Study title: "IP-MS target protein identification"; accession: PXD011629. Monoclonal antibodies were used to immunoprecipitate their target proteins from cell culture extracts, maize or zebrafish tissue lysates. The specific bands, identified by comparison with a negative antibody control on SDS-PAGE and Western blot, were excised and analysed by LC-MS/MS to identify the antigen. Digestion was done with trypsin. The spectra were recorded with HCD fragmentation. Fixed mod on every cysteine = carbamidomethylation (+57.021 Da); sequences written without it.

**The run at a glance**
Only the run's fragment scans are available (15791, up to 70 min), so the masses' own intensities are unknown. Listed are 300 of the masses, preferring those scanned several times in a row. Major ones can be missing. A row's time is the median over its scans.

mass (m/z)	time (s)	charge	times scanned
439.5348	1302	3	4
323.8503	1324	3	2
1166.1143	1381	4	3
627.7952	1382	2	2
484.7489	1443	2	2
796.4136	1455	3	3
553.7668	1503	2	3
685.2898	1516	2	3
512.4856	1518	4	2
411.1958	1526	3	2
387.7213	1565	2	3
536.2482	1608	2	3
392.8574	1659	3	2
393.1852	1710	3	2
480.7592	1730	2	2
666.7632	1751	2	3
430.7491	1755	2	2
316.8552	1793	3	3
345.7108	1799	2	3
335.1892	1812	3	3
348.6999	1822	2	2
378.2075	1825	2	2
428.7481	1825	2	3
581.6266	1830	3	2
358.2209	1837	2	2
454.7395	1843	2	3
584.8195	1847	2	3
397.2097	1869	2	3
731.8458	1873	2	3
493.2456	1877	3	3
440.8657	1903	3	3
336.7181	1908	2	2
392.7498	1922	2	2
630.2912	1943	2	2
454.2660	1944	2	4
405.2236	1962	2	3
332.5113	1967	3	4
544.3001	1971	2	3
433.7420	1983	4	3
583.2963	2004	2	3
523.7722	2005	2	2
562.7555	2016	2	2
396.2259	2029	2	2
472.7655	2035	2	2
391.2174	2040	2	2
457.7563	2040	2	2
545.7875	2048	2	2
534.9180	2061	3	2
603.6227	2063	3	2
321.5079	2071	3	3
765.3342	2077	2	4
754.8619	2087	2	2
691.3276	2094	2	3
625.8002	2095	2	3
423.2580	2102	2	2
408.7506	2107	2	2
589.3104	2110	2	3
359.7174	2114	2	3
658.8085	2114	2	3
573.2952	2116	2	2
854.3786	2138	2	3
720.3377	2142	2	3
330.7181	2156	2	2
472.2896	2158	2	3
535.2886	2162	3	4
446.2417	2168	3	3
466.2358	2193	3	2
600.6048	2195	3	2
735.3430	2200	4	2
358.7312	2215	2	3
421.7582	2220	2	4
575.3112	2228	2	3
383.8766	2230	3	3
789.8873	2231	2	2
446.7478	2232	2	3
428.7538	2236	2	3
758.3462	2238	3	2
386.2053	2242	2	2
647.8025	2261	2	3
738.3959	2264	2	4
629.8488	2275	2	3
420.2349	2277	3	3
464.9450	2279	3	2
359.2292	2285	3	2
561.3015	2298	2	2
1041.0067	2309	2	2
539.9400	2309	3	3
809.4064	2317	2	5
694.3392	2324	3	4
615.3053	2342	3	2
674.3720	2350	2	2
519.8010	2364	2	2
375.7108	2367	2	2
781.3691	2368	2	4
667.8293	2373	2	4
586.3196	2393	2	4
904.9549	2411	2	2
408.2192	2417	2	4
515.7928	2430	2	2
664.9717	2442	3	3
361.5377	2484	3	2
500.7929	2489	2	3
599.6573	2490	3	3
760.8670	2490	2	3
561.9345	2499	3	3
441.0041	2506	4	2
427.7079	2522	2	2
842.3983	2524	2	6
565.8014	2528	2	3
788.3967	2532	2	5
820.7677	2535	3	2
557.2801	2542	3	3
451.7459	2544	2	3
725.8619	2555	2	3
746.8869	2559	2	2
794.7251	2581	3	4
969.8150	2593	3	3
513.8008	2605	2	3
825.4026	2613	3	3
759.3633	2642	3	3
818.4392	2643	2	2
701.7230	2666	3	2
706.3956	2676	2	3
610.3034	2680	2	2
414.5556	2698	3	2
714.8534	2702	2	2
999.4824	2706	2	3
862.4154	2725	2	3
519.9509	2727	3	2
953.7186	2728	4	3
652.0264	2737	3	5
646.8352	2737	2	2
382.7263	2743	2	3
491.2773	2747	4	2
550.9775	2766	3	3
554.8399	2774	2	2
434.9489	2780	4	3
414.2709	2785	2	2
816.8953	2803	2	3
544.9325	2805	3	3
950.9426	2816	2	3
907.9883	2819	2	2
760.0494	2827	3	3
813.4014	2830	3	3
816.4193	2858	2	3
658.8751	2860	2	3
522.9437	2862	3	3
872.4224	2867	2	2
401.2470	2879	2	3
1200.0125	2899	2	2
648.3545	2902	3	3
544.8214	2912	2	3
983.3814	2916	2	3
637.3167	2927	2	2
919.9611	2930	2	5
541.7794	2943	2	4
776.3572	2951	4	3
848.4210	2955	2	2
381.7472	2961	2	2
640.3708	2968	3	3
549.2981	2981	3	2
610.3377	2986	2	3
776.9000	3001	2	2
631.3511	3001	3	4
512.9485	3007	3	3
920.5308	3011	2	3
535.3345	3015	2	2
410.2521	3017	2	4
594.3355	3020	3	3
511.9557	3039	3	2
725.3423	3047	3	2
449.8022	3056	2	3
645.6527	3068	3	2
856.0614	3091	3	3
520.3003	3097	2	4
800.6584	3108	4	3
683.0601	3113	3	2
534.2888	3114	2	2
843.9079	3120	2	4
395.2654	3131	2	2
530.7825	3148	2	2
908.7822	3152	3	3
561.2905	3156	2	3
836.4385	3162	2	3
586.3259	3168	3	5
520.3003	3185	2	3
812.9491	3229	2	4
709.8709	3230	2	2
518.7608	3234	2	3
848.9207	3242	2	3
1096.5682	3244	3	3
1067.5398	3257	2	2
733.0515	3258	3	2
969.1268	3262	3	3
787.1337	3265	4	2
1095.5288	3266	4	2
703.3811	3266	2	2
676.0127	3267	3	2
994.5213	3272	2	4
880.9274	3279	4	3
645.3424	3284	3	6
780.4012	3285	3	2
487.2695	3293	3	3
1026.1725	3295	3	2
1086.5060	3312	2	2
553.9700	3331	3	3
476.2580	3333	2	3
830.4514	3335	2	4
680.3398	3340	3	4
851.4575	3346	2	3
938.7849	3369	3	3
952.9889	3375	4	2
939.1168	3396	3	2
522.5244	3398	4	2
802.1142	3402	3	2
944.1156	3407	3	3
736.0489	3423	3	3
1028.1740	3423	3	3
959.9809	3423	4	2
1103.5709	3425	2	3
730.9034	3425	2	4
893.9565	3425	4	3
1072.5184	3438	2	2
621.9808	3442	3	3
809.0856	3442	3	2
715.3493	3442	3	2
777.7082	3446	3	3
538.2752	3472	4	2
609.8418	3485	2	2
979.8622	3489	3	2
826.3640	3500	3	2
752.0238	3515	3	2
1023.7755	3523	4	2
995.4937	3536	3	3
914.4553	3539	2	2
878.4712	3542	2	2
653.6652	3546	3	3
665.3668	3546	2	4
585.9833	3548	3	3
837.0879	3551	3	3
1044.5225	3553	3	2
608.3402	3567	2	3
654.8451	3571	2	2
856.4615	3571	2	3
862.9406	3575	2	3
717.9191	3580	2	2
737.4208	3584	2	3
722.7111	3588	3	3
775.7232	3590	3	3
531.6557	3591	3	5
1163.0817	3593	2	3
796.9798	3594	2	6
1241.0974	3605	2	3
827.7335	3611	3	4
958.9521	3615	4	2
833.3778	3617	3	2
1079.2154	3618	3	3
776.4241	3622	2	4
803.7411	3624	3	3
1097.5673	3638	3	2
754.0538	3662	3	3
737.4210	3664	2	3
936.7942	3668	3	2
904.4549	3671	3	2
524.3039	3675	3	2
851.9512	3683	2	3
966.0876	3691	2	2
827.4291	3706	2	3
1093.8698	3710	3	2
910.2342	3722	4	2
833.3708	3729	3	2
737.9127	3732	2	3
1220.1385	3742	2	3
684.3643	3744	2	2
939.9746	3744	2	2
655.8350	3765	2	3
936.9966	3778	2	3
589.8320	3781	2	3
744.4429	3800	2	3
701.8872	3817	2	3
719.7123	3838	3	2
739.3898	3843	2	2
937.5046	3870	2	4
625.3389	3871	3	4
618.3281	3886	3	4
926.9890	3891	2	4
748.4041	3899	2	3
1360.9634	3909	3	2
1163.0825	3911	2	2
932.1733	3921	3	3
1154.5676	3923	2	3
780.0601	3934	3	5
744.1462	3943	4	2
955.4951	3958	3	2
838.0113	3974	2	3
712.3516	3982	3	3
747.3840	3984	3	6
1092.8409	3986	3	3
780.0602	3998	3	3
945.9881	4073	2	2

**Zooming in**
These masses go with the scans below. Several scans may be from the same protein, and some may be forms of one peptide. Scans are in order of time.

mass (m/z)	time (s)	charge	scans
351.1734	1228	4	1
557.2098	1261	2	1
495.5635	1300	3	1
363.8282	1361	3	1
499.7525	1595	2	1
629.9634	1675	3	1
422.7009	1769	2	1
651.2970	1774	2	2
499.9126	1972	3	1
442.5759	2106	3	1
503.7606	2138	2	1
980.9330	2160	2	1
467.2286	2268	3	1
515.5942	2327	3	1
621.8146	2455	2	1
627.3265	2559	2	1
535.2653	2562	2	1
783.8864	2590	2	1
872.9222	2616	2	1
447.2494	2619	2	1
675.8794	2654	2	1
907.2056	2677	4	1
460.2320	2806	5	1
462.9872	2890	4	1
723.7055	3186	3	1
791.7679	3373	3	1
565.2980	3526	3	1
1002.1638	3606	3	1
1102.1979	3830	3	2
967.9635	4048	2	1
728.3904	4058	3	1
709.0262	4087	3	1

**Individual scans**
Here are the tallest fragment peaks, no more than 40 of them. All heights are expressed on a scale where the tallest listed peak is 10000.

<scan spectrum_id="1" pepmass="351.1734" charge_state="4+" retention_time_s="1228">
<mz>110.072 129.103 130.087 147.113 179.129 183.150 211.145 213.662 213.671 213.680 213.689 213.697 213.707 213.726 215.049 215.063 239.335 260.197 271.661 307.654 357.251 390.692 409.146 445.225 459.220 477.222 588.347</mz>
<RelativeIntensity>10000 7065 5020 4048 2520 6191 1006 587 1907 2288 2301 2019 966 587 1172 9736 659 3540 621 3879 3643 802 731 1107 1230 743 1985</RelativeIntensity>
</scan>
Best candidate: RRGEDM(+15.99)M(+15.99)HPLK [0.90]
Protein: DnaJ homolog subfamily A member 2 (DNAJA2, O60884, Homo sapiens)
Explained peaks: 110.072 is imm. H | 129.103 is y1-H2O | 183.150 is internal PL-CO | 130.087 is y1-NH3 | 147.113 is y1 | 307.654 is b5++ | 357.251 is y3 | 260.197 is y2 | 179.129 is y3++ | 211.145 is internal PL

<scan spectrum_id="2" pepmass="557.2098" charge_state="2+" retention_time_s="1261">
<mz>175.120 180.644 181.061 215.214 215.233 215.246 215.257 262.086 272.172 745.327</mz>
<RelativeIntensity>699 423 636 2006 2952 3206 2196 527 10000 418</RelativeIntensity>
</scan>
Best candidate: NM(+15.99)M(+15.99)CSADPR [0.90]
Protein: Tubulin beta-4 chain (TUBB4, Q41782, Zea mays)
Explained peaks: 272.172 is y2 | 175.120 is y1 | 262.086 is b2

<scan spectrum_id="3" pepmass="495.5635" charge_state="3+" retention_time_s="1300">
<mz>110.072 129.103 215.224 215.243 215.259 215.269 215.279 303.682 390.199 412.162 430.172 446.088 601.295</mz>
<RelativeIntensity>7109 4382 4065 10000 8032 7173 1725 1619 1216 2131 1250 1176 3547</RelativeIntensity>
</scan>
Best candidate: EYHPDKNPNAGDK [0.90]
Protein: DnaJ homolog subfamily A member 2 (DNAJA2, O60884, Homo sapiens)
Explained peaks: 110.072 is imm. H | 129.103 is y1-H2O | 601.295 is y6 | 412.162 is b3-H2O | 430.172 is b3 | 390.199 is y4

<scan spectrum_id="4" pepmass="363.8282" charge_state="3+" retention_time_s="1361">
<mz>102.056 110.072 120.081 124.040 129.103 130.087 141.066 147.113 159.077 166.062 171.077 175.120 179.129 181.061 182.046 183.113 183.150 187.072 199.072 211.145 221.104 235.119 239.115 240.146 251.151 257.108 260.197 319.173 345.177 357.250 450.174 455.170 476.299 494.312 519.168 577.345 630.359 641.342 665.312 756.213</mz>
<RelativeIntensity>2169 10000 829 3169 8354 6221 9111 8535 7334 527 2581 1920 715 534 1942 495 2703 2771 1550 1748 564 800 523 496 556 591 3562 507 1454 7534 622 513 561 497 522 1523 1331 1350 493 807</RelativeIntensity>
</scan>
Against scan 1, this peptide measures about 312.20 Da lighter. Shared peaks include that scan's y1, y2, y3 and y3++.
Best candidate: GEDM(+15.99)M(+15.99)HPLK [0.99]
Protein: DnaJ homolog subfamily A member 2 (DNAJA2, O60884, Homo sapiens)
Explained peaks: 110.072 is imm. H | 147.113 is y1 | 129.103 is y1-H2O | 357.250 is y3 | 159.077 is a2 | 130.087 is y1-NH3 | 260.197 is y2 | 187.072 is b2 | 183.150 is internal PL-CO | 102.056 is imm. E | 211.145 is internal PL | 577.345 is y5-CH4SO | 641.342 is y5 | 235.119 is internal HP | 179.129 is y3++ | 476.299 is y4-H2O | 494.312 is y4

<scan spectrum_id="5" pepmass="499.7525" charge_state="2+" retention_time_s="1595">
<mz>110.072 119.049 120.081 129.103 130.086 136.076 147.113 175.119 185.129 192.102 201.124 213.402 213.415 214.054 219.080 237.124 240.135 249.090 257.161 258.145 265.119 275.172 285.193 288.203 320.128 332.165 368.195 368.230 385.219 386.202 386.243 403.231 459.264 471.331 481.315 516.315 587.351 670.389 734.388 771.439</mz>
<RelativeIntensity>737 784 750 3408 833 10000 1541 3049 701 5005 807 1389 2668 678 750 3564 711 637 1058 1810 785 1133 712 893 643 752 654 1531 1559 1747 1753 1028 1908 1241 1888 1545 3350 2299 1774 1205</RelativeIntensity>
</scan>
Best candidate: YTM(+15.99)ALQQK [0.99]
Protein: Anaphase-promoting complex subunit 7 (ANAPC7, Q9UJX3, Homo sapiens)
Explained peaks: 136.076 is imm. Y | 237.124 is a2 | 129.103 is y1-H2O | 587.351 is y5 | 670.389 is y6-CH4SO | 258.145 is y2-NH3 | 734.388 is y6 | 386.202 is y3-NH3 | 385.219 is y3-H2O | 516.315 is y4 | 147.113 is y1 | 771.439 is y7-CH4SO | 275.172 is y2 | 257.161 is y2-H2O | 403.231 is y3 | 130.086 is y1-NH3 | 265.119 is b2 | 332.165 is internal M(+15.99)AL | 219.080 is internal M(+15.99)A | 185.129 is internal AL | 320.128 is internal TM(+15.99)A | 249.090 is internal TM(+15.99)

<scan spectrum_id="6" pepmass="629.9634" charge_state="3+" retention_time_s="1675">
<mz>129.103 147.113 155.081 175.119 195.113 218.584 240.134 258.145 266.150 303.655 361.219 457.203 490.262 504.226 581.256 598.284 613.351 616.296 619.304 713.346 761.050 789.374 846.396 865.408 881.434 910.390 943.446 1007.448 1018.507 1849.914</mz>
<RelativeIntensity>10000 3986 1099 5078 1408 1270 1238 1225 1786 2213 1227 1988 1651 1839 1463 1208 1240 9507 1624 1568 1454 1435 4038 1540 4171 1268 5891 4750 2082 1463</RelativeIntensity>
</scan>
Best candidate: KETEQPPAPGSM(+15.99)EESVR [0.99]
Protein: Carbohydrate sulfotransferase 12 (CHST12, Q9NRB3, Homo sapiens)
Explained peaks: 616.296 is b5 | 943.446 is y9-CH4SO | 175.119 is y1 | 1007.448 is y9 | 881.434 is b8 | 846.396 is y8-CH4SO | 504.226 is y9++ | 266.150 is internal PPA | 490.262 is y4 | 619.304 is y5 | 713.346 is b6 | 789.374 is y7-CH4SO | 195.113 is internal PP | 910.390 is y8 | 240.134 is b2-H2O | 361.219 is y3 | 258.145 is b2 | 598.284 is b5-H2O | 155.081 is internal PG

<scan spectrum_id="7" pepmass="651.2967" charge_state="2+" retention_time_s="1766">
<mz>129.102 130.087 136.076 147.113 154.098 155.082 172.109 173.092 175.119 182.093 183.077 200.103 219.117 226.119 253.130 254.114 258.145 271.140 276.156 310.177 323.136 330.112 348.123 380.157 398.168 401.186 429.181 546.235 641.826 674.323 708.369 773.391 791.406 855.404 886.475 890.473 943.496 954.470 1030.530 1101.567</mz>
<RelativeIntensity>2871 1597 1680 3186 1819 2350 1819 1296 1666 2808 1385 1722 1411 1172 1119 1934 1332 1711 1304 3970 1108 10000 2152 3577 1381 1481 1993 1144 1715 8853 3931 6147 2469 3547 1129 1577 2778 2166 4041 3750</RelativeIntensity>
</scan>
Best candidate: EAM(+15.99)VM(+15.99)ANNVYK [0.99]
Protein: Anaphase-promoting complex subunit 7 (ANAPC7, Q9UJX3, Homo sapiens)
Explained peaks: 330.112 is b3-H2O | 310.177 is y2 | 708.369 is y6 | 855.404 is y7 | 147.113 is y1 | 129.102 is y1-H2O | 791.406 is y7-CH4SO | 954.470 is y8 | 348.123 is b3 | 429.181 is b4-H2O | 136.076 is imm. Y | 130.087 is y1-NH3 | 890.473 is y8-CH4SO | 183.077 is b2-H2O | 173.092 is a2

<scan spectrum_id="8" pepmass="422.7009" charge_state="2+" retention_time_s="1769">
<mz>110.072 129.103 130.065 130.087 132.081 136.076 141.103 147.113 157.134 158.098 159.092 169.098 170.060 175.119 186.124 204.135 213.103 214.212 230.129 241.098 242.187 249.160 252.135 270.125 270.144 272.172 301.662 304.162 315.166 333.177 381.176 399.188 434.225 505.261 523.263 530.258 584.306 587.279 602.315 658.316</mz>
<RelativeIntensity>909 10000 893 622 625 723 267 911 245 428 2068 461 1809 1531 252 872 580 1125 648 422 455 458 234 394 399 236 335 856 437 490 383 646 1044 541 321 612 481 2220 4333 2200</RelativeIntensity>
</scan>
Best candidate: WAGPEER [0.99]
Protein: GTPase IMAP family member 1 (GIMAP1, Q8WWP7, Homo sapiens)
Explained peaks: 587.279 is y5 | 658.316 is y6 | 159.092 is imm. W | 175.119 is y1 | 304.162 is y2 | 230.129 is a2 | 530.258 is y4

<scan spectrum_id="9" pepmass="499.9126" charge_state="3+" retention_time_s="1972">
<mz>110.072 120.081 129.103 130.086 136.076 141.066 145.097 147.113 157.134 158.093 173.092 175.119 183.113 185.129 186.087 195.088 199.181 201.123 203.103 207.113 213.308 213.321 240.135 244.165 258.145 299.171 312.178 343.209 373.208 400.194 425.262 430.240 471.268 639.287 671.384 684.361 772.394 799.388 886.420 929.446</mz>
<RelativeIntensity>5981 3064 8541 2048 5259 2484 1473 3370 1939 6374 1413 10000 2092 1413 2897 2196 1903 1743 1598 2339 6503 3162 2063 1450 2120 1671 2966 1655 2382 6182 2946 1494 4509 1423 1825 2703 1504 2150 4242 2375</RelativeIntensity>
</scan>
Best candidate: NALANQSDCVLHR [0.99]
Protein: Anaphase-promoting complex subunit 7 (ANAPC7, Q9UJX3, Homo sapiens)
Explained peaks: 175.119 is y1 | 158.093 is a2 | 400.194 is y6++ | 110.072 is imm. H | 886.420 is y7 | 312.178 is y2 | 425.262 is y3 | 186.087 is b2 | 684.361 is y5 | 799.388 is y6 | 299.171 is b3

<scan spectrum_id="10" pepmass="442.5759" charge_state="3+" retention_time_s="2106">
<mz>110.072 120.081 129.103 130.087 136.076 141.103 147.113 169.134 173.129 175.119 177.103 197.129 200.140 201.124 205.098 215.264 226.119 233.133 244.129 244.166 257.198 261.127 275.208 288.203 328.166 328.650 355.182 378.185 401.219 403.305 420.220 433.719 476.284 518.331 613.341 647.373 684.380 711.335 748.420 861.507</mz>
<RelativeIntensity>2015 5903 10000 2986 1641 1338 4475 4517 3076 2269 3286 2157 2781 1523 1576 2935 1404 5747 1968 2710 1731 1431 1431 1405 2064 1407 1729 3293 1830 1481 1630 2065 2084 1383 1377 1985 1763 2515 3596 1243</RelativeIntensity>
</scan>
Best candidate: M(+15.99)IGFLTEDKKK [0.99]
Protein: T-cell surface glycoprotein CD3 gamma chain (CD3G, P09693, Homo sapiens)
Explained peaks: 129.103 is y1-H2O | 120.081 is imm. F | 233.133 is a2 | 147.113 is y1 | 748.420 is y6 | 130.087 is y1-NH3 | 197.129 is b2-CH4SO | 647.373 is y5 | 401.219 is b4-CH4SO | 257.198 is y2-H2O | 403.305 is y3 | 261.127 is b2 | 275.208 is y2 | 518.331 is y4 | 861.507 is y7

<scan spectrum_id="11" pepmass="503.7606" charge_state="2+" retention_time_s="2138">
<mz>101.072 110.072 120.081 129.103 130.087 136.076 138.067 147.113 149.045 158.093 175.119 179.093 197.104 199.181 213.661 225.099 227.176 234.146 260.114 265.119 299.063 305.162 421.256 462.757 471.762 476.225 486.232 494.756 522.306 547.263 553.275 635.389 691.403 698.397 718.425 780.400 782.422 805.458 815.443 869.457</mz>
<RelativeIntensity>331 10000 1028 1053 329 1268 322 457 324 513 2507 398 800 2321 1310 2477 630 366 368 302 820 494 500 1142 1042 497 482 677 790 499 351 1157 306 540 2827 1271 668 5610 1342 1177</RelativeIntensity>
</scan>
Best candidate: HSM(+15.99)LTVFR [0.99]
Protein: 1-acyl-sn-glycerol-3-phosphate acyltransferase alpha (AGPAT1, Q99943, Homo sapiens)
Explained peaks: 110.072 is imm. H | 805.458 is y7-CH4SO | 718.425 is y6-CH4SO | 175.119 is y1 | 225.099 is b2 | 869.457 is y7 | 635.389 is y5 | 471.762 is parent-CH4SO++ | 120.081 is imm. F | 197.104 is a2 | 522.306 is y4 | 494.756 is parent-H2O++ | 782.422 is y6 | 158.093 is y1-NH3 | 421.256 is y3 | 305.162 is y2-NH3

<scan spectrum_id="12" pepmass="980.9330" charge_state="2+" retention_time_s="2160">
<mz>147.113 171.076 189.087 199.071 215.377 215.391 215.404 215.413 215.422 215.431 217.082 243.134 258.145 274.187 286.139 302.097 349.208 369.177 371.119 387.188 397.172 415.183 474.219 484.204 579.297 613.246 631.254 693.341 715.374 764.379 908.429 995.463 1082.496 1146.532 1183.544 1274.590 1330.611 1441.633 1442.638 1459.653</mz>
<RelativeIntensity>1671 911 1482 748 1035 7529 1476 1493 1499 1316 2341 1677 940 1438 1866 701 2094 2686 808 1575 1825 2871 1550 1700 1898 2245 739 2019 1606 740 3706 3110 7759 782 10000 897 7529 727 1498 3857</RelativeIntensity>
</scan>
Best candidate: unknown
A peptide near this m/z would explain some peaks: SENGLEFTSSGSANTETTK, charge 2, m/z 980.44; its peaks: 147.113 is y1 | 217.082 is b2 | 349.208 is y3 | 579.297 is y5 | 693.341 is y6 | 764.379 is y7 | 908.429 is y9 | 995.463 is y10 | 1082.496 is y11 | 1183.544 is y12 | 1330.611 is y13 | 1459.653 is y14

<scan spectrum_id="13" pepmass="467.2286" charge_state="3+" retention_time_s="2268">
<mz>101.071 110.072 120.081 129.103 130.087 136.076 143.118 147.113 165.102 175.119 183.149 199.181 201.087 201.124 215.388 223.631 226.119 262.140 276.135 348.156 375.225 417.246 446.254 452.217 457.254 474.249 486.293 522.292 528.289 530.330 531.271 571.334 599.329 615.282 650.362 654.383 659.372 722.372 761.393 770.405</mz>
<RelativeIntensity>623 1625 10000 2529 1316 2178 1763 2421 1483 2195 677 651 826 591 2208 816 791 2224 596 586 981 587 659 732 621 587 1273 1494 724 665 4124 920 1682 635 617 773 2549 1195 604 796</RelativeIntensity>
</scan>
Best candidate: RM(+15.99)GIGM(+15.99)AEFLDK [0.99]
Protein: Squalene synthase (FDFT1, P37268, Homo sapiens)
Explained peaks: 120.081 is imm. F | 531.271 is b5 | 129.103 is y1-H2O | 147.113 is y1 | 262.140 is y2 | 522.292 is y4 | 130.087 is y1-NH3 | 722.372 is y6 | 375.225 is y3 | 201.087 is internal AE | 446.254 is a4 | 474.249 is b4 | 348.156 is internal AEF

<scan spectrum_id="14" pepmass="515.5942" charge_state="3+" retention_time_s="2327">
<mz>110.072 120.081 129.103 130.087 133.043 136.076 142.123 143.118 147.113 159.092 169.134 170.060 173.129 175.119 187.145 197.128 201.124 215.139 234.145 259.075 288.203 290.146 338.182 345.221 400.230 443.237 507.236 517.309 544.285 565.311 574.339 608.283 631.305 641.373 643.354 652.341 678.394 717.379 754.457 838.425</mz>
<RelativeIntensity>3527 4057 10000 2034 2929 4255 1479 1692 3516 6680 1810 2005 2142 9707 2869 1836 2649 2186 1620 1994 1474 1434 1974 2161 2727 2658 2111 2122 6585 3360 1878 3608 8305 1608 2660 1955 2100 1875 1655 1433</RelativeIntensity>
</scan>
Best candidate: LSHLNLCVTNAM(+15.99)R [0.99]
Protein: Chitobiosyldiphosphodolichol beta-mannosyltransferase (ALG1, Q9BT22, Homo sapiens)
Explained peaks: 175.119 is y1 | 544.285 is y5-CH4SO | 608.283 is y5 | 110.072 is imm. H | 565.311 is b5 | 133.043 is imm. C(cam) | 643.354 is y6-CH4SO | 443.237 is y4-CH4SO | 201.124 is b2 | 173.129 is a2 | 507.236 is y4 | 678.394 is b6 | 338.182 is b3 | 838.425 is b7

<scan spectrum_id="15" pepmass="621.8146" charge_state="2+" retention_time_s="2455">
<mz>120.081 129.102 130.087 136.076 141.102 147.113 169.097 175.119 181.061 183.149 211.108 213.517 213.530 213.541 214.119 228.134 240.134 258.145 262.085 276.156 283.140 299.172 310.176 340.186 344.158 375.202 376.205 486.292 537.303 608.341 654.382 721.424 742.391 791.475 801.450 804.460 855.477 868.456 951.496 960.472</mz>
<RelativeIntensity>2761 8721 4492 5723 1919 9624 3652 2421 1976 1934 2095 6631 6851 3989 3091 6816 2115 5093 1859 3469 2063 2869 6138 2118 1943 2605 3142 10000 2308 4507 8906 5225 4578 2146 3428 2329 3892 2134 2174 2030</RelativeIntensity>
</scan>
Best candidate: INM(+15.99)M(+15.99)LANLYK [0.99]
Protein: Anaphase-promoting complex subunit 7 (ANAPC7, Q9UJX3, Homo sapiens)
Explained peaks: 147.113 is y1 | 129.102 is y1-H2O | 228.134 is b2 | 310.176 is y2 | 136.076 is imm. Y | 721.424 is y6 | 608.341 is y5 | 130.087 is y1-NH3 | 299.172 is internal LAN | 804.460 is y7-CH4SO | 537.303 is y4 | 951.496 is y8-CH4SO | 868.456 is y7 | 211.108 is b2-NH3

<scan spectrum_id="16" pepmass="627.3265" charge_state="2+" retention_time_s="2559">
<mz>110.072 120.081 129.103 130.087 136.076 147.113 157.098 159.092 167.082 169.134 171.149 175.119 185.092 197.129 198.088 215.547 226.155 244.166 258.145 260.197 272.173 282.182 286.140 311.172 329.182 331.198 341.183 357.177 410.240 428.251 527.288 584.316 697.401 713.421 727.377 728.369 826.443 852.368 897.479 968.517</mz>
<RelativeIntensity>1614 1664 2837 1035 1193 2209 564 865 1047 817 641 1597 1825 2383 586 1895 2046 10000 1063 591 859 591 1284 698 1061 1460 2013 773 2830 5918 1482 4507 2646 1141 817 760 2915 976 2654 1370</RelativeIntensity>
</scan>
Best candidate: N(+0.98)GLAAELGPASPR [0.98]
Protein: Sphingosine-1-phosphate phosphatase 1 (SGPP1, Q9BX95, Homo sapiens)
Explained peaks: 584.316 is y6 | 826.443 is y8 | 897.479 is y9 | 697.401 is y7 | 175.119 is y1 | 968.517 is y10 | 286.140 is b3 | 258.145 is a3 | 329.182 is a4 | 272.173 is y2 | 357.177 is b4

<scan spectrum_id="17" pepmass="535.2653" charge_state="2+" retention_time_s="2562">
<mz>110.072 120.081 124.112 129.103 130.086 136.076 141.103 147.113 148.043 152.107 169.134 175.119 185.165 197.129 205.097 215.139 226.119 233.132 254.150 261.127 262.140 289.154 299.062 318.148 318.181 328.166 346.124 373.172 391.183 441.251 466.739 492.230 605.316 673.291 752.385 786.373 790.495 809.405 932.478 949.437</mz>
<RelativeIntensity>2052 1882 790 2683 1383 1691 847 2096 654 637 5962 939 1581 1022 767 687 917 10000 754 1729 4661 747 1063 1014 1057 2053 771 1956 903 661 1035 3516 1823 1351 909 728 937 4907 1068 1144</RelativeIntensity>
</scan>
Compared with scan 10, this peptide measures about 256.19 Da lighter. Shared peaks include that scan's b2 and y1. Shifted by that mass: that scan's y4 to 262.140 (y2 here), y5 to 391.183 (y3 here), y6 to 492.230 (y4 here), y7 to 605.316 (y5 here).
Best candidate: M(+15.99)IGFLTEDK [0.99]
Protein: T-cell surface glycoprotein CD3 gamma chain (CD3G, P09693, Homo sapiens)
Explained peaks: 233.132 is a2 | 809.405 is y7 | 262.140 is y2 | 492.230 is y4 | 129.103 is y1-H2O | 147.113 is y1 | 373.172 is y3-H2O | 120.081 is imm. F | 605.316 is y5 | 261.127 is b2 | 130.086 is y1-NH3 | 318.181 is internal IGF | 197.129 is b2-CH4SO | 318.148 is b3 | 752.385 is y6 | 391.183 is y3 | 346.124 is internal TED | 205.097 is internal GF | 254.150 is b3-CH4SO | 215.139 is internal LT

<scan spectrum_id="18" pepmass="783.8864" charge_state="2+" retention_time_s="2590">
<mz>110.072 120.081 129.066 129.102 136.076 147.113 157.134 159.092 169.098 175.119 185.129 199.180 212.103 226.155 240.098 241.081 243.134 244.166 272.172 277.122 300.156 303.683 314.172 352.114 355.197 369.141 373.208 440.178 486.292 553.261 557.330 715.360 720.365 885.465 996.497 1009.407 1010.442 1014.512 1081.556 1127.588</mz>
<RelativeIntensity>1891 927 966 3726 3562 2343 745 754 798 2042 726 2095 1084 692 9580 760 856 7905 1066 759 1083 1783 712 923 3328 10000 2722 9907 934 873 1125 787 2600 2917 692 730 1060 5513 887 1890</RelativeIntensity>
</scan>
Best candidate: (-17.03)-QQEALEEQAALEPK [0.99]
Protein: CDK5 regulatory subunit-associated protein 3 (CDK5RAP3, Q96JB5, Homo sapiens)
Explained peaks: 369.141 is b3 | 440.178 is b4 | 240.098 is b2 | 244.166 is y2 | 1014.512 is y9 | 129.102 is y1-H2O | 355.197 is y3-H2O | 885.465 is y8 | 373.208 is y3 | 147.113 is y1 | 1127.588 is y10 | 557.330 is y5 | 212.103 is a2 | 1010.442 is b9 | 486.292 is y4 | 352.114 is b3-NH3 | 553.261 is b5 | 243.134 is internal LE | 157.134 is internal AL-CO | 185.129 is internal AL | 314.172 is internal EAL | 996.497 is y9-H2O | 226.155 is y2-H2O

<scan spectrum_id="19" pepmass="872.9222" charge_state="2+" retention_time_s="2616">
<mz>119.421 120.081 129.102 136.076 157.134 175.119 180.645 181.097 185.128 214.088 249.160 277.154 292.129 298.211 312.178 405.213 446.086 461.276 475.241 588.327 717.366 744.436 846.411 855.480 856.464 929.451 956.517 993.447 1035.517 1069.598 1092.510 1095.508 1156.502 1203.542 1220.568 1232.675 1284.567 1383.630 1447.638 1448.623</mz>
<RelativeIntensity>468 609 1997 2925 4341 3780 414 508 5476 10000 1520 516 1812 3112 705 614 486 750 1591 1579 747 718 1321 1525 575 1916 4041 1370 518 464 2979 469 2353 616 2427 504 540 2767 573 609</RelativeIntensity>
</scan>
Best candidate: AIIYQYM(+15.99)EEIYHR [0.99]
Protein: Squalene synthase (FDFT1, P37268, Homo sapiens)
Explained peaks: 185.128 is b2 | 157.134 is a2 | 175.119 is y1 | 298.211 is b3 | 1092.510 is y8-CH4SO | 136.076 is imm. Y | 1383.630 is y10-CH4SO | 1220.568 is y9-CH4SO | 1156.502 is y8 | 929.451 is y7-CH4SO | 292.129 is internal YQ | 475.241 is y3 | 588.327 is y4 | 249.160 is internal IY-CO | 993.447 is y7 | 846.411 is y6 | 461.276 is b4 | 717.366 is y5 | 312.178 is y2 | 405.213 is internal IYQ | 1447.638 is y10 | 1284.567 is y9 | 277.154 is internal IY

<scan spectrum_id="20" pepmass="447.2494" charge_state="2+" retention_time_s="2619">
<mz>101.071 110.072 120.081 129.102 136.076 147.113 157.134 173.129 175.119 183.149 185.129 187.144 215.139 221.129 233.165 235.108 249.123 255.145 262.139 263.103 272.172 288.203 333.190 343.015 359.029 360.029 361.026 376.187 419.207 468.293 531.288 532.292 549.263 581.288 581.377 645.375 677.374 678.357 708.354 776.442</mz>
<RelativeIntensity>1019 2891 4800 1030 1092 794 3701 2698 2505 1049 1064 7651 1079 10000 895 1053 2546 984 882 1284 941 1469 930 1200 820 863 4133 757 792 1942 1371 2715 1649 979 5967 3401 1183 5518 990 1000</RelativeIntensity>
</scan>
Best candidate: TFLLM(+15.99)PR [0.99]
Protein: Equilibrative nucleobase transporter 1 (SLC43A3, Q8NBI5, Homo sapiens)
Explained peaks: 221.129 is a2 | 581.377 is y5-CH4SO | 120.081 is imm. F | 645.375 is y5 | 532.292 is y4 | 249.123 is b2 | 175.119 is y1 | 468.293 is y4-CH4SO | 255.145 is y2-NH3 | 272.172 is y2 | 419.207 is y3

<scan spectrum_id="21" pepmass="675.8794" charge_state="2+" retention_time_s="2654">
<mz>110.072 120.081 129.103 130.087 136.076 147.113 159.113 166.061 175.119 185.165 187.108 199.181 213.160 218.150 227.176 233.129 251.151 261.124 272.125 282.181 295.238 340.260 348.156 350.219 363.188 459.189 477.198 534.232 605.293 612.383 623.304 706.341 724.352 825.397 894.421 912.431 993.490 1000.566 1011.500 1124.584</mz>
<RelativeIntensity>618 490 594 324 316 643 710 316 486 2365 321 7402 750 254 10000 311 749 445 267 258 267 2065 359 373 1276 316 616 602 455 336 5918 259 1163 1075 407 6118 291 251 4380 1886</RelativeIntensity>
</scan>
Best candidate: LLIVSTTPYSEK [0.99]
Protein: RuvB-like 2 (RUVBL2, Q9Y230, Homo sapiens)
Explained peaks: 227.176 is b2 | 199.181 is a2 | 912.431 is y8 | 623.304 is y5 | 1011.500 is y9 | 185.165 is internal IV-CO | 340.260 is b3 | 1124.584 is y10 | 363.188 is y3 | 724.352 is y6 | 825.397 is y7 | 213.160 is internal IV | 159.113 is internal VS-CO | 147.113 is y1 | 477.198 is internal PYSE | 129.103 is y1-H2O | 605.293 is y5-H2O | 261.124 is internal PY | 894.421 is y8-H2O | 348.156 is internal PYS | 130.087 is y1-NH3 | 187.108 is internal VS | 136.076 is imm. Y | 233.129 is internal PY-CO | 993.490 is y9-H2O | 706.341 is y6-H2O

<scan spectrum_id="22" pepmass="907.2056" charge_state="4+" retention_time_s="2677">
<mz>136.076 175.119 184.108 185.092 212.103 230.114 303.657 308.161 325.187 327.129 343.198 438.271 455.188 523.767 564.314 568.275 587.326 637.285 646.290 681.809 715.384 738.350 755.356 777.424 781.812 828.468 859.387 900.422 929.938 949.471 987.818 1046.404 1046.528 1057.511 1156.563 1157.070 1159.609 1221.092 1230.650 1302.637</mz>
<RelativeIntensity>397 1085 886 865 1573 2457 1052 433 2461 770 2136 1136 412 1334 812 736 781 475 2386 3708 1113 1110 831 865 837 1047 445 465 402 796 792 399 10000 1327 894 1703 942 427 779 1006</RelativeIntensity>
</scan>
Best candidate: QTLLPNDQLYQPLKDREDDQYSHLQGNQLR [0.90]
Protein: T-cell surface glycoprotein CD3 gamma chain (CD3G, P09693, Homo sapiens)
Explained peaks: 325.187 is b3-H2O | 230.114 is b2 | 343.198 is b3 | 1157.070 is y19++ 13C | 212.103 is b2-H2O | 1057.511 is y26+++ | 438.271 is b4-H2O | 715.384 is y6 | 175.119 is y1 | 828.468 is y7 | 1156.563 is y19++ | 587.326 is y5 | 327.129 is internal PND | 568.275 is internal PNDQL | 455.188 is internal PNDQ | 929.938 is y15++ | 136.076 is imm. Y

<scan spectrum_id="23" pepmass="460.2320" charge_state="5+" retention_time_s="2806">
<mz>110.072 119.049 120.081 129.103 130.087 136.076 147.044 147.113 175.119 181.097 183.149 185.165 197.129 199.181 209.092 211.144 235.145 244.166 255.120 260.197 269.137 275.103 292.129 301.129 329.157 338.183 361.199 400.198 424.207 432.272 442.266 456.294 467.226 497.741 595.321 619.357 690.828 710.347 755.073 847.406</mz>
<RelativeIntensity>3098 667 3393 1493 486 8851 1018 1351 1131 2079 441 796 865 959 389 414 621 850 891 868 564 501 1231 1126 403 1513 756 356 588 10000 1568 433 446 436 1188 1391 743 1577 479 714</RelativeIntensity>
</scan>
Best candidate: YQLLVYHADSLFHDKEYR [0.99]
Protein: Anaphase-promoting complex subunit 7 (ANAPC7, Q9UJX3, Homo sapiens)
Explained peaks: 136.076 is imm. Y | 120.081 is imm. F | 110.072 is imm. H | 710.347 is y5 | 338.183 is y2 | 292.129 is b2 | 595.321 is y4 | 175.119 is y1 | 301.129 is internal YH | 690.828 is y11++ | 847.406 is y6 | 424.207 is y6++ | 275.103 is b2-NH3 | 467.226 is y3 | 497.741 is y7++ | 400.198 is internal VYH

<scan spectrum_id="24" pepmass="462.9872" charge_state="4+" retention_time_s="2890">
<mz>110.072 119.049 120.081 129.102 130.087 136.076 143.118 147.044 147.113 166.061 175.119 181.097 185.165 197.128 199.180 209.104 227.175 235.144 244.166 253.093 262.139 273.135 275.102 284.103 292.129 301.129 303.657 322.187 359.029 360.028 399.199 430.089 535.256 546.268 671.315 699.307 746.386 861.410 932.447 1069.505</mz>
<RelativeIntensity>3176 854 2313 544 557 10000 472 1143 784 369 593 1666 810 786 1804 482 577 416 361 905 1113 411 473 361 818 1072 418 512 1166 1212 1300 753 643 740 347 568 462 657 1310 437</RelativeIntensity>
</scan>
Compared with scan 23, the neutral mass is about 448.20 Da lighter. Shared peaks include that scan's b2. Shifted by that mass: that scan's y4 to 147.113 (y1 here), y5 to 262.139 (y2 here), y6 to 399.199 (y3 here).
Best candidate: YQLLVYHADSLFHDK [0.99]
Protein: Anaphase-promoting complex subunit 7 (ANAPC7, Q9UJX3, Homo sapiens)
Explained peaks: 136.076 is imm. Y | 110.072 is imm. H | 120.081 is imm. F | 199.180 is internal LL-CO | 932.447 is y8 | 399.199 is y3 | 262.139 is y2 | 301.129 is internal YH | 253.093 is internal HD | 292.129 is b2 | 147.113 is y1 | 546.268 is y4 | 861.410 is y7 | 535.256 is y9++ | 227.175 is internal LL | 130.087 is y1-NH3 | 129.102 is y1-H2O | 209.104 is internal HA | 275.102 is b2-NH3 | 746.386 is y6 | 1069.505 is y9 | 273.135 is internal YH-CO

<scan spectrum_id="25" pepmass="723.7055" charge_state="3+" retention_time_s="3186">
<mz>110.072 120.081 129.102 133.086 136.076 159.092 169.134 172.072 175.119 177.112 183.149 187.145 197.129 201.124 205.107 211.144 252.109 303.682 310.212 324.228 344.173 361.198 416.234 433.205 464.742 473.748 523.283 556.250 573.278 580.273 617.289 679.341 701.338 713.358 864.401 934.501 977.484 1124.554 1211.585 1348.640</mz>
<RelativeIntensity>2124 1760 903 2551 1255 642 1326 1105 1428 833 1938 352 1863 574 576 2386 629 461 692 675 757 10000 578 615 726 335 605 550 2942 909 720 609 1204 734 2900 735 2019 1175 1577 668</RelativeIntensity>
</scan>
Best candidate: VPLLHNFHSFLYQPDWR [0.99]
Protein: Squalene synthase (FDFT1, P37268, Homo sapiens)
Explained peaks: 361.198 is y2 | 573.278 is y4 | 864.401 is y6 | 211.144 is internal PL | 110.072 is imm. H | 977.484 is y7 | 183.149 is internal PL-CO | 197.129 is b2 | 120.081 is imm. F | 1211.585 is y9 | 175.119 is y1 | 169.134 is a2 | 136.076 is imm. Y | 701.338 is y5 | 1124.554 is y8 | 344.173 is y2-NH3 | 310.212 is b3 | 324.228 is internal PLL | 1348.640 is y10 | 159.092 is imm. W | 252.109 is internal HN | 523.283 is b9++ | 556.250 is y4-NH3

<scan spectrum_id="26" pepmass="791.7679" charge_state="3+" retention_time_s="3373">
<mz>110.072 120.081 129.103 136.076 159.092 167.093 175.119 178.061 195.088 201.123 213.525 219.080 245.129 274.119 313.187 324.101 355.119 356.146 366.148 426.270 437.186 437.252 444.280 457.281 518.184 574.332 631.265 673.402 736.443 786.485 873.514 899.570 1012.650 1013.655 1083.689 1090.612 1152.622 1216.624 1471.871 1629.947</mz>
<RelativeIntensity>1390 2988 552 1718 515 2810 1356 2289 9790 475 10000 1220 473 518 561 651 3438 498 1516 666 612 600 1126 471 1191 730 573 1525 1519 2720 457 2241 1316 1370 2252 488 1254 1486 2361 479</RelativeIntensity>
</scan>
Best candidate: GHCYLLSAPGPHALLLVTQLGR [0.99]
Protein: GTPase IMAP family member 1 (GIMAP1, Q8WWP7, Homo sapiens)
Explained peaks: 195.088 is b2 | 355.119 is b3 | 167.093 is a2 | 786.485 is y7 | 1471.871 is y14 | 178.061 is b3++ | 1083.689 is y10 | 899.570 is y8 | 136.076 is imm. Y | 673.402 is y6 | 736.443 is y14++ | 110.072 is imm. H | 1013.655 is y9 13C | 175.119 is y1 | 1012.650 is y9 | 518.184 is b4 | 574.332 is y5 | 324.101 is internal CY | 437.186 is internal CYL | 631.265 is b5 | 1629.947 is y16 | 201.123 is internal LS

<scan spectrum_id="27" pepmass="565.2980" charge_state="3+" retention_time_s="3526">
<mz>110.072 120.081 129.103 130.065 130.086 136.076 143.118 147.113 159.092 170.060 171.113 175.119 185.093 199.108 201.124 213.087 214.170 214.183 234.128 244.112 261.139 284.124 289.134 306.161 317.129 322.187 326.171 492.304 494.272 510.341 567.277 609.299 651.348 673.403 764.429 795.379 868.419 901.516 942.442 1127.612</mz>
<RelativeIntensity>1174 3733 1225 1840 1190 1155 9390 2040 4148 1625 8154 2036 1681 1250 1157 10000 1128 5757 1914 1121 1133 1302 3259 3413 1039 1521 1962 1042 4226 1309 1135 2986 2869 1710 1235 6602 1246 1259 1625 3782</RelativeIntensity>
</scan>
Best candidate: QVLEDFPTISLEFR [0.90]
Protein: Squalene synthase (FDFT1, P37268, Homo sapiens)
Explained peaks: 120.081 is imm. F | 651.348 is y5 | 175.119 is y1 | 322.187 is y2 | 764.429 is y6 | 567.277 is b5-H2O
Looks chimeric with: GLAPDLPEDLYHLIK, charge 3, m/z 565.31; its peaks: 147.113 is y1 | 171.113 is b2 | 510.341 is y4 | 673.403 is y5 | 901.516 is y7 | 1127.612 is y9

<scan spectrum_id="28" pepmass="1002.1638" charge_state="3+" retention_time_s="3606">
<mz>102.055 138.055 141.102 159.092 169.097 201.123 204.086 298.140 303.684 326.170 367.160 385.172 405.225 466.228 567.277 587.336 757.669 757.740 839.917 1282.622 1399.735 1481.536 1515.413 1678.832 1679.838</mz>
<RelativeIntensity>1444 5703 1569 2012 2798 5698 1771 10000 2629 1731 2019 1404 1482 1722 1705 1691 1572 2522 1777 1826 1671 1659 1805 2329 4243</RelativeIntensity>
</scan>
Best candidate: no confident match

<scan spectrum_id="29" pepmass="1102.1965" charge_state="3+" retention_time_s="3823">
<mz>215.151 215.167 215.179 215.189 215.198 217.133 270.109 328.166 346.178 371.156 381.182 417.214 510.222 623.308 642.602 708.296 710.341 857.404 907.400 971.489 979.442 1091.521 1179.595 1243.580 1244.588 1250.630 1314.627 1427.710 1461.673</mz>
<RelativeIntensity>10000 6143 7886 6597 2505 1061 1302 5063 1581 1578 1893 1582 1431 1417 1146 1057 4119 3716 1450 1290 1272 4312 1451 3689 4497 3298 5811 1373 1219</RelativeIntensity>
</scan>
Best candidate: TAIAM(+31.99)GMAQALGPDTPFTAIAGSEIFSLEM(+15.99)SK [0.25]; else TAIAMGM(+31.99)AQALGPDTPFTAIAGSEIFSLEM(+15.99)SK [0.15]
The site of the modification is ambiguous.
Protein: RuvB-like 2 (RUVBL2, Q9Y230, Homo sapiens), if the peptide is right
Explained peaks under the best match: 1314.627 is y12 | 328.166 is internal TPF-H2O | 1244.588 is y11 13C | 1091.521 is b11 | 710.341 is y6 | 857.404 is y7 | 1243.580 is y11 | 1250.630 is y12-CH4SO | 381.182 is y3 | 417.214 is internal PFTA | 346.178 is internal TPF | 371.156 is internal GPDT | 1179.595 is y11-CH4SO | 907.400 is b9 | 510.222 is y4 | 623.308 is y5 | 1427.710 is y13 | 270.109 is internal GPD | 1461.673 is b15

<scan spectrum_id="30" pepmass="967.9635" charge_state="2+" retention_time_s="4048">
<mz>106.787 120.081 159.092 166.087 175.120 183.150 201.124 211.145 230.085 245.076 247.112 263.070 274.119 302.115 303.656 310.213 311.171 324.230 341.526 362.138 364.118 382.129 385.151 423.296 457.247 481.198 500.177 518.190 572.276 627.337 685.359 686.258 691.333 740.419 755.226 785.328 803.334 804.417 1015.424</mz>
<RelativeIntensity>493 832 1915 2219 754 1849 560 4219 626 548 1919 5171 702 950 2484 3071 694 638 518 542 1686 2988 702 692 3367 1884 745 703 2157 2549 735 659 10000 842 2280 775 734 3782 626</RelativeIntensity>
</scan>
Best candidate: WDESWVQTVLPLVM(+15.99)DT [0.90]
Protein: Chitobiosyldiphosphodolichol beta-mannosyltransferase (ALG1, Q9BT22, Homo sapiens)
Explained peaks: 691.333 is y6 | 263.070 is internal M(+15.99)D | 211.145 is internal LP | 804.417 is y7 | 457.247 is internal PLVM(+15.99) | 310.213 is internal VLP | 382.129 is y3 | 627.337 is y6-CH4SO | 572.276 is internal PLVM(+15.99)D | 247.112 is internal VM(+15.99) | 159.092 is imm. W | 481.198 is y4 | 183.150 is internal LP-CO | 364.118 is y3-H2O | 302.115 is b2 | 740.419 is y7-CH4SO | 785.328 is b6-H2O | 500.177 is b4-H2O | 803.334 is b6 | 518.190 is b4 | 274.119 is a2 | 423.296 is internal VLPL | 686.258 is b5-H2O | 324.230 is internal LPL | 1015.424 is b8-NH3 | 201.124 is internal TV | 245.076 is internal DE | 362.138 is internal VM(+15.99)D

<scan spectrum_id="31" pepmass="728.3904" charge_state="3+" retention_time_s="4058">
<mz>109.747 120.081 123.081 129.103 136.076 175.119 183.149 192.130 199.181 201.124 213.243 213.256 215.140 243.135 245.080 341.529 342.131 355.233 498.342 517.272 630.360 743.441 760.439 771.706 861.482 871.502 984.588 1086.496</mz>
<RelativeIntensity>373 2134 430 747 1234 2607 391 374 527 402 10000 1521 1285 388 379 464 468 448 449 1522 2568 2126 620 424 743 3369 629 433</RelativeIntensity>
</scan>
Best candidate: LETLDEDAAQLLQLLQVDR [0.90]
Protein: Carbohydrate sulfotransferase 12 (CHST12, Q9NRB3, Homo sapiens)
Explained peaks: 871.502 is y7 | 175.119 is y1 | 630.360 is y5 | 743.441 is y6 | 517.272 is y4 | 215.140 is a2 | 984.588 is y8 | 355.233 is internal QLL | 1086.496 is b10 | 243.135 is b2 | 245.080 is internal DE

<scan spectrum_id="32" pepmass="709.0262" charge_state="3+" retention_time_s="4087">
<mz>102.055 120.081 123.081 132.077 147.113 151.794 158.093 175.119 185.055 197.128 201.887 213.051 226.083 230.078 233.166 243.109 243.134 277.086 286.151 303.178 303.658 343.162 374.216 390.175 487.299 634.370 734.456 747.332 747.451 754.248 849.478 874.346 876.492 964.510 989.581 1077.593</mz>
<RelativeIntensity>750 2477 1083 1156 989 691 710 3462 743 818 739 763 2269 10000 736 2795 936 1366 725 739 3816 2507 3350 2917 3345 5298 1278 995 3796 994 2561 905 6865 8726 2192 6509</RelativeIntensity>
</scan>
Best candidate: NQFLDELM(+15.99)ELEIFLAQR [0.99]
Protein: CDK5 regulatory subunit-associated protein 3 (CDK5RAP3, Q96JB5, Homo sapiens)
Explained peaks: 876.492 is y7 | 634.370 is y5 | 747.451 is y6 | 175.119 is y1 | 374.216 is y3 | 487.299 is y4 | 390.175 is b3 | 243.109 is b2 | 120.081 is imm. F | 226.083 is b2-NH3 | 989.581 is y8 | 277.086 is internal M(+15.99)E | 747.332 is b6 | 243.134 is internal EL | 102.055 is imm. E | 303.178 is y2 | 286.151 is y2-NH3 | 158.093 is y1-NH3

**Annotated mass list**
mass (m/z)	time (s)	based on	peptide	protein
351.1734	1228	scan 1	RRGEDM(+15.99)M(+15.99)HPLK	DNAJA2
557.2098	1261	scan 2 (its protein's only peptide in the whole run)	NM(+15.99)M(+15.99)CSADPR	TUBB4 (rests on one peptide)
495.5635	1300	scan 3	EYHPDKNPNAGDK	DNAJA2
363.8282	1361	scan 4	GEDM(+15.99)M(+15.99)HPLK	DNAJA2
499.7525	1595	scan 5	YTM(+15.99)ALQQK	ANAPC7
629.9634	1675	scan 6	KETEQPPAPGSM(+15.99)EESVR	CHST12
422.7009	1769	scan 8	WAGPEER	GIMAP1
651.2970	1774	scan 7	EAM(+15.99)VM(+15.99)ANNVYK	ANAPC7
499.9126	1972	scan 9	NALANQSDCVLHR	ANAPC7
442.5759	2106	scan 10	M(+15.99)IGFLTEDKKK	CD3G
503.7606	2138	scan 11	HSM(+15.99)LTVFR	AGPAT1
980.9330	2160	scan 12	unlabelled	-
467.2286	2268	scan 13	RM(+15.99)GIGM(+15.99)AEFLDK	FDFT1
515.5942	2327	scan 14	LSHLNLCVTNAM(+15.99)R	ALG1
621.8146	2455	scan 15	INM(+15.99)M(+15.99)LANLYK	ANAPC7
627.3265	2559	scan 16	N(+0.98)GLAAELGPASPR	SGPP1
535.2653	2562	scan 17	M(+15.99)IGFLTEDK	CD3G
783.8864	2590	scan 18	(-17.03)-QQEALEEQAALEPK	CDK5RAP3
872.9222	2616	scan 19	AIIYQYM(+15.99)EEIYHR	FDFT1
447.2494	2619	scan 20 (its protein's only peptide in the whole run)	TFLLM(+15.99)PR	SLC43A3 (rests on one peptide)
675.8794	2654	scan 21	LLIVSTTPYSEK	RUVBL2
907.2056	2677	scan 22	QTLLPNDQLYQPLKDREDDQYSHLQGNQLR	CD3G
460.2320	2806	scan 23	YQLLVYHADSLFHDKEYR	ANAPC7
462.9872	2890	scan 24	YQLLVYHADSLFHDK	ANAPC7
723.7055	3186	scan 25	VPLLHNFHSFLYQPDWR	FDFT1
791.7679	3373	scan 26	GHCYLLSAPGPHALLLVTQLGR	GIMAP1
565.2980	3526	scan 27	QVLEDFPTISLEFR	FDFT1
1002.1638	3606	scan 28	unlabelled	-
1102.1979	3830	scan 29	TAIAM(+31.99)GMAQALGPDTPFTAIAGSEIFSLEM(+15.99)SK (only a guess)	RUVBL2, if the peptide is right
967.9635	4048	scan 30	WDESWVQTVLPLVM(+15.99)DT	ALG1
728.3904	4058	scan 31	LETLDEDAAQLLQLLQVDR	CHST12
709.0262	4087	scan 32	NQFLDELM(+15.99)ELEIFLAQR	CDK5RAP3

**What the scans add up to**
- Scans 1, 3 and 4: 3 peptides of DnaJ homolog subfamily A member 2 (DNAJA2, O60884, Homo sapiens). These scans cover residues 34-46 and 111-121 of its 412 residues.
- Scans 5, 7, 9, 15, 23 and 24: 6 peptides of Anaphase-promoting complex subunit 7 (ANAPC7, Q9UJX3, Homo sapiens). These scans cover residues 43-60, 66-73, 137-146, 391-401 and 467-479 of its 565 residues.
- Scans 6 and 31: 2 peptides of Carbohydrate sulfotransferase 12 (CHST12, Q9NRB3, Homo sapiens). These scans cover residues 86-102 and 342-360 of its 414 residues.
- Scans 8 and 26: 2 peptides of GTPase IMAP family member 1 (GIMAP1, Q8WWP7, Homo sapiens). These scans cover residues 102-123 and 233-239 of its 306 residues.
- Scans 10, 17 and 22: 3 peptides of T-cell surface glycoprotein CD3 gamma chain (CD3G, P09693, Homo sapiens). These scans cover residues 61-71 and 151-180 of its 182 residues.
- Scans 13, 19, 25 and 27: 4 peptides of Squalene synthase (FDFT1, P37268, Homo sapiens). These scans cover residues 94-110, 120-133, 149-160 and 336-348 of its 417 residues.
- Scans 14 and 30: 2 peptides of Chitobiosyldiphosphodolichol beta-mannosyltransferase (ALG1, Q9BT22, Homo sapiens). These scans cover residues 188-200 and 449-464 of its 464 residues.
- Scans 18 and 32: 2 peptides of CDK5 regulatory subunit-associated protein 3 (CDK5RAP3, Q96JB5, Homo sapiens). These scans cover residues 351-367 and 458-471 of its 506 residues.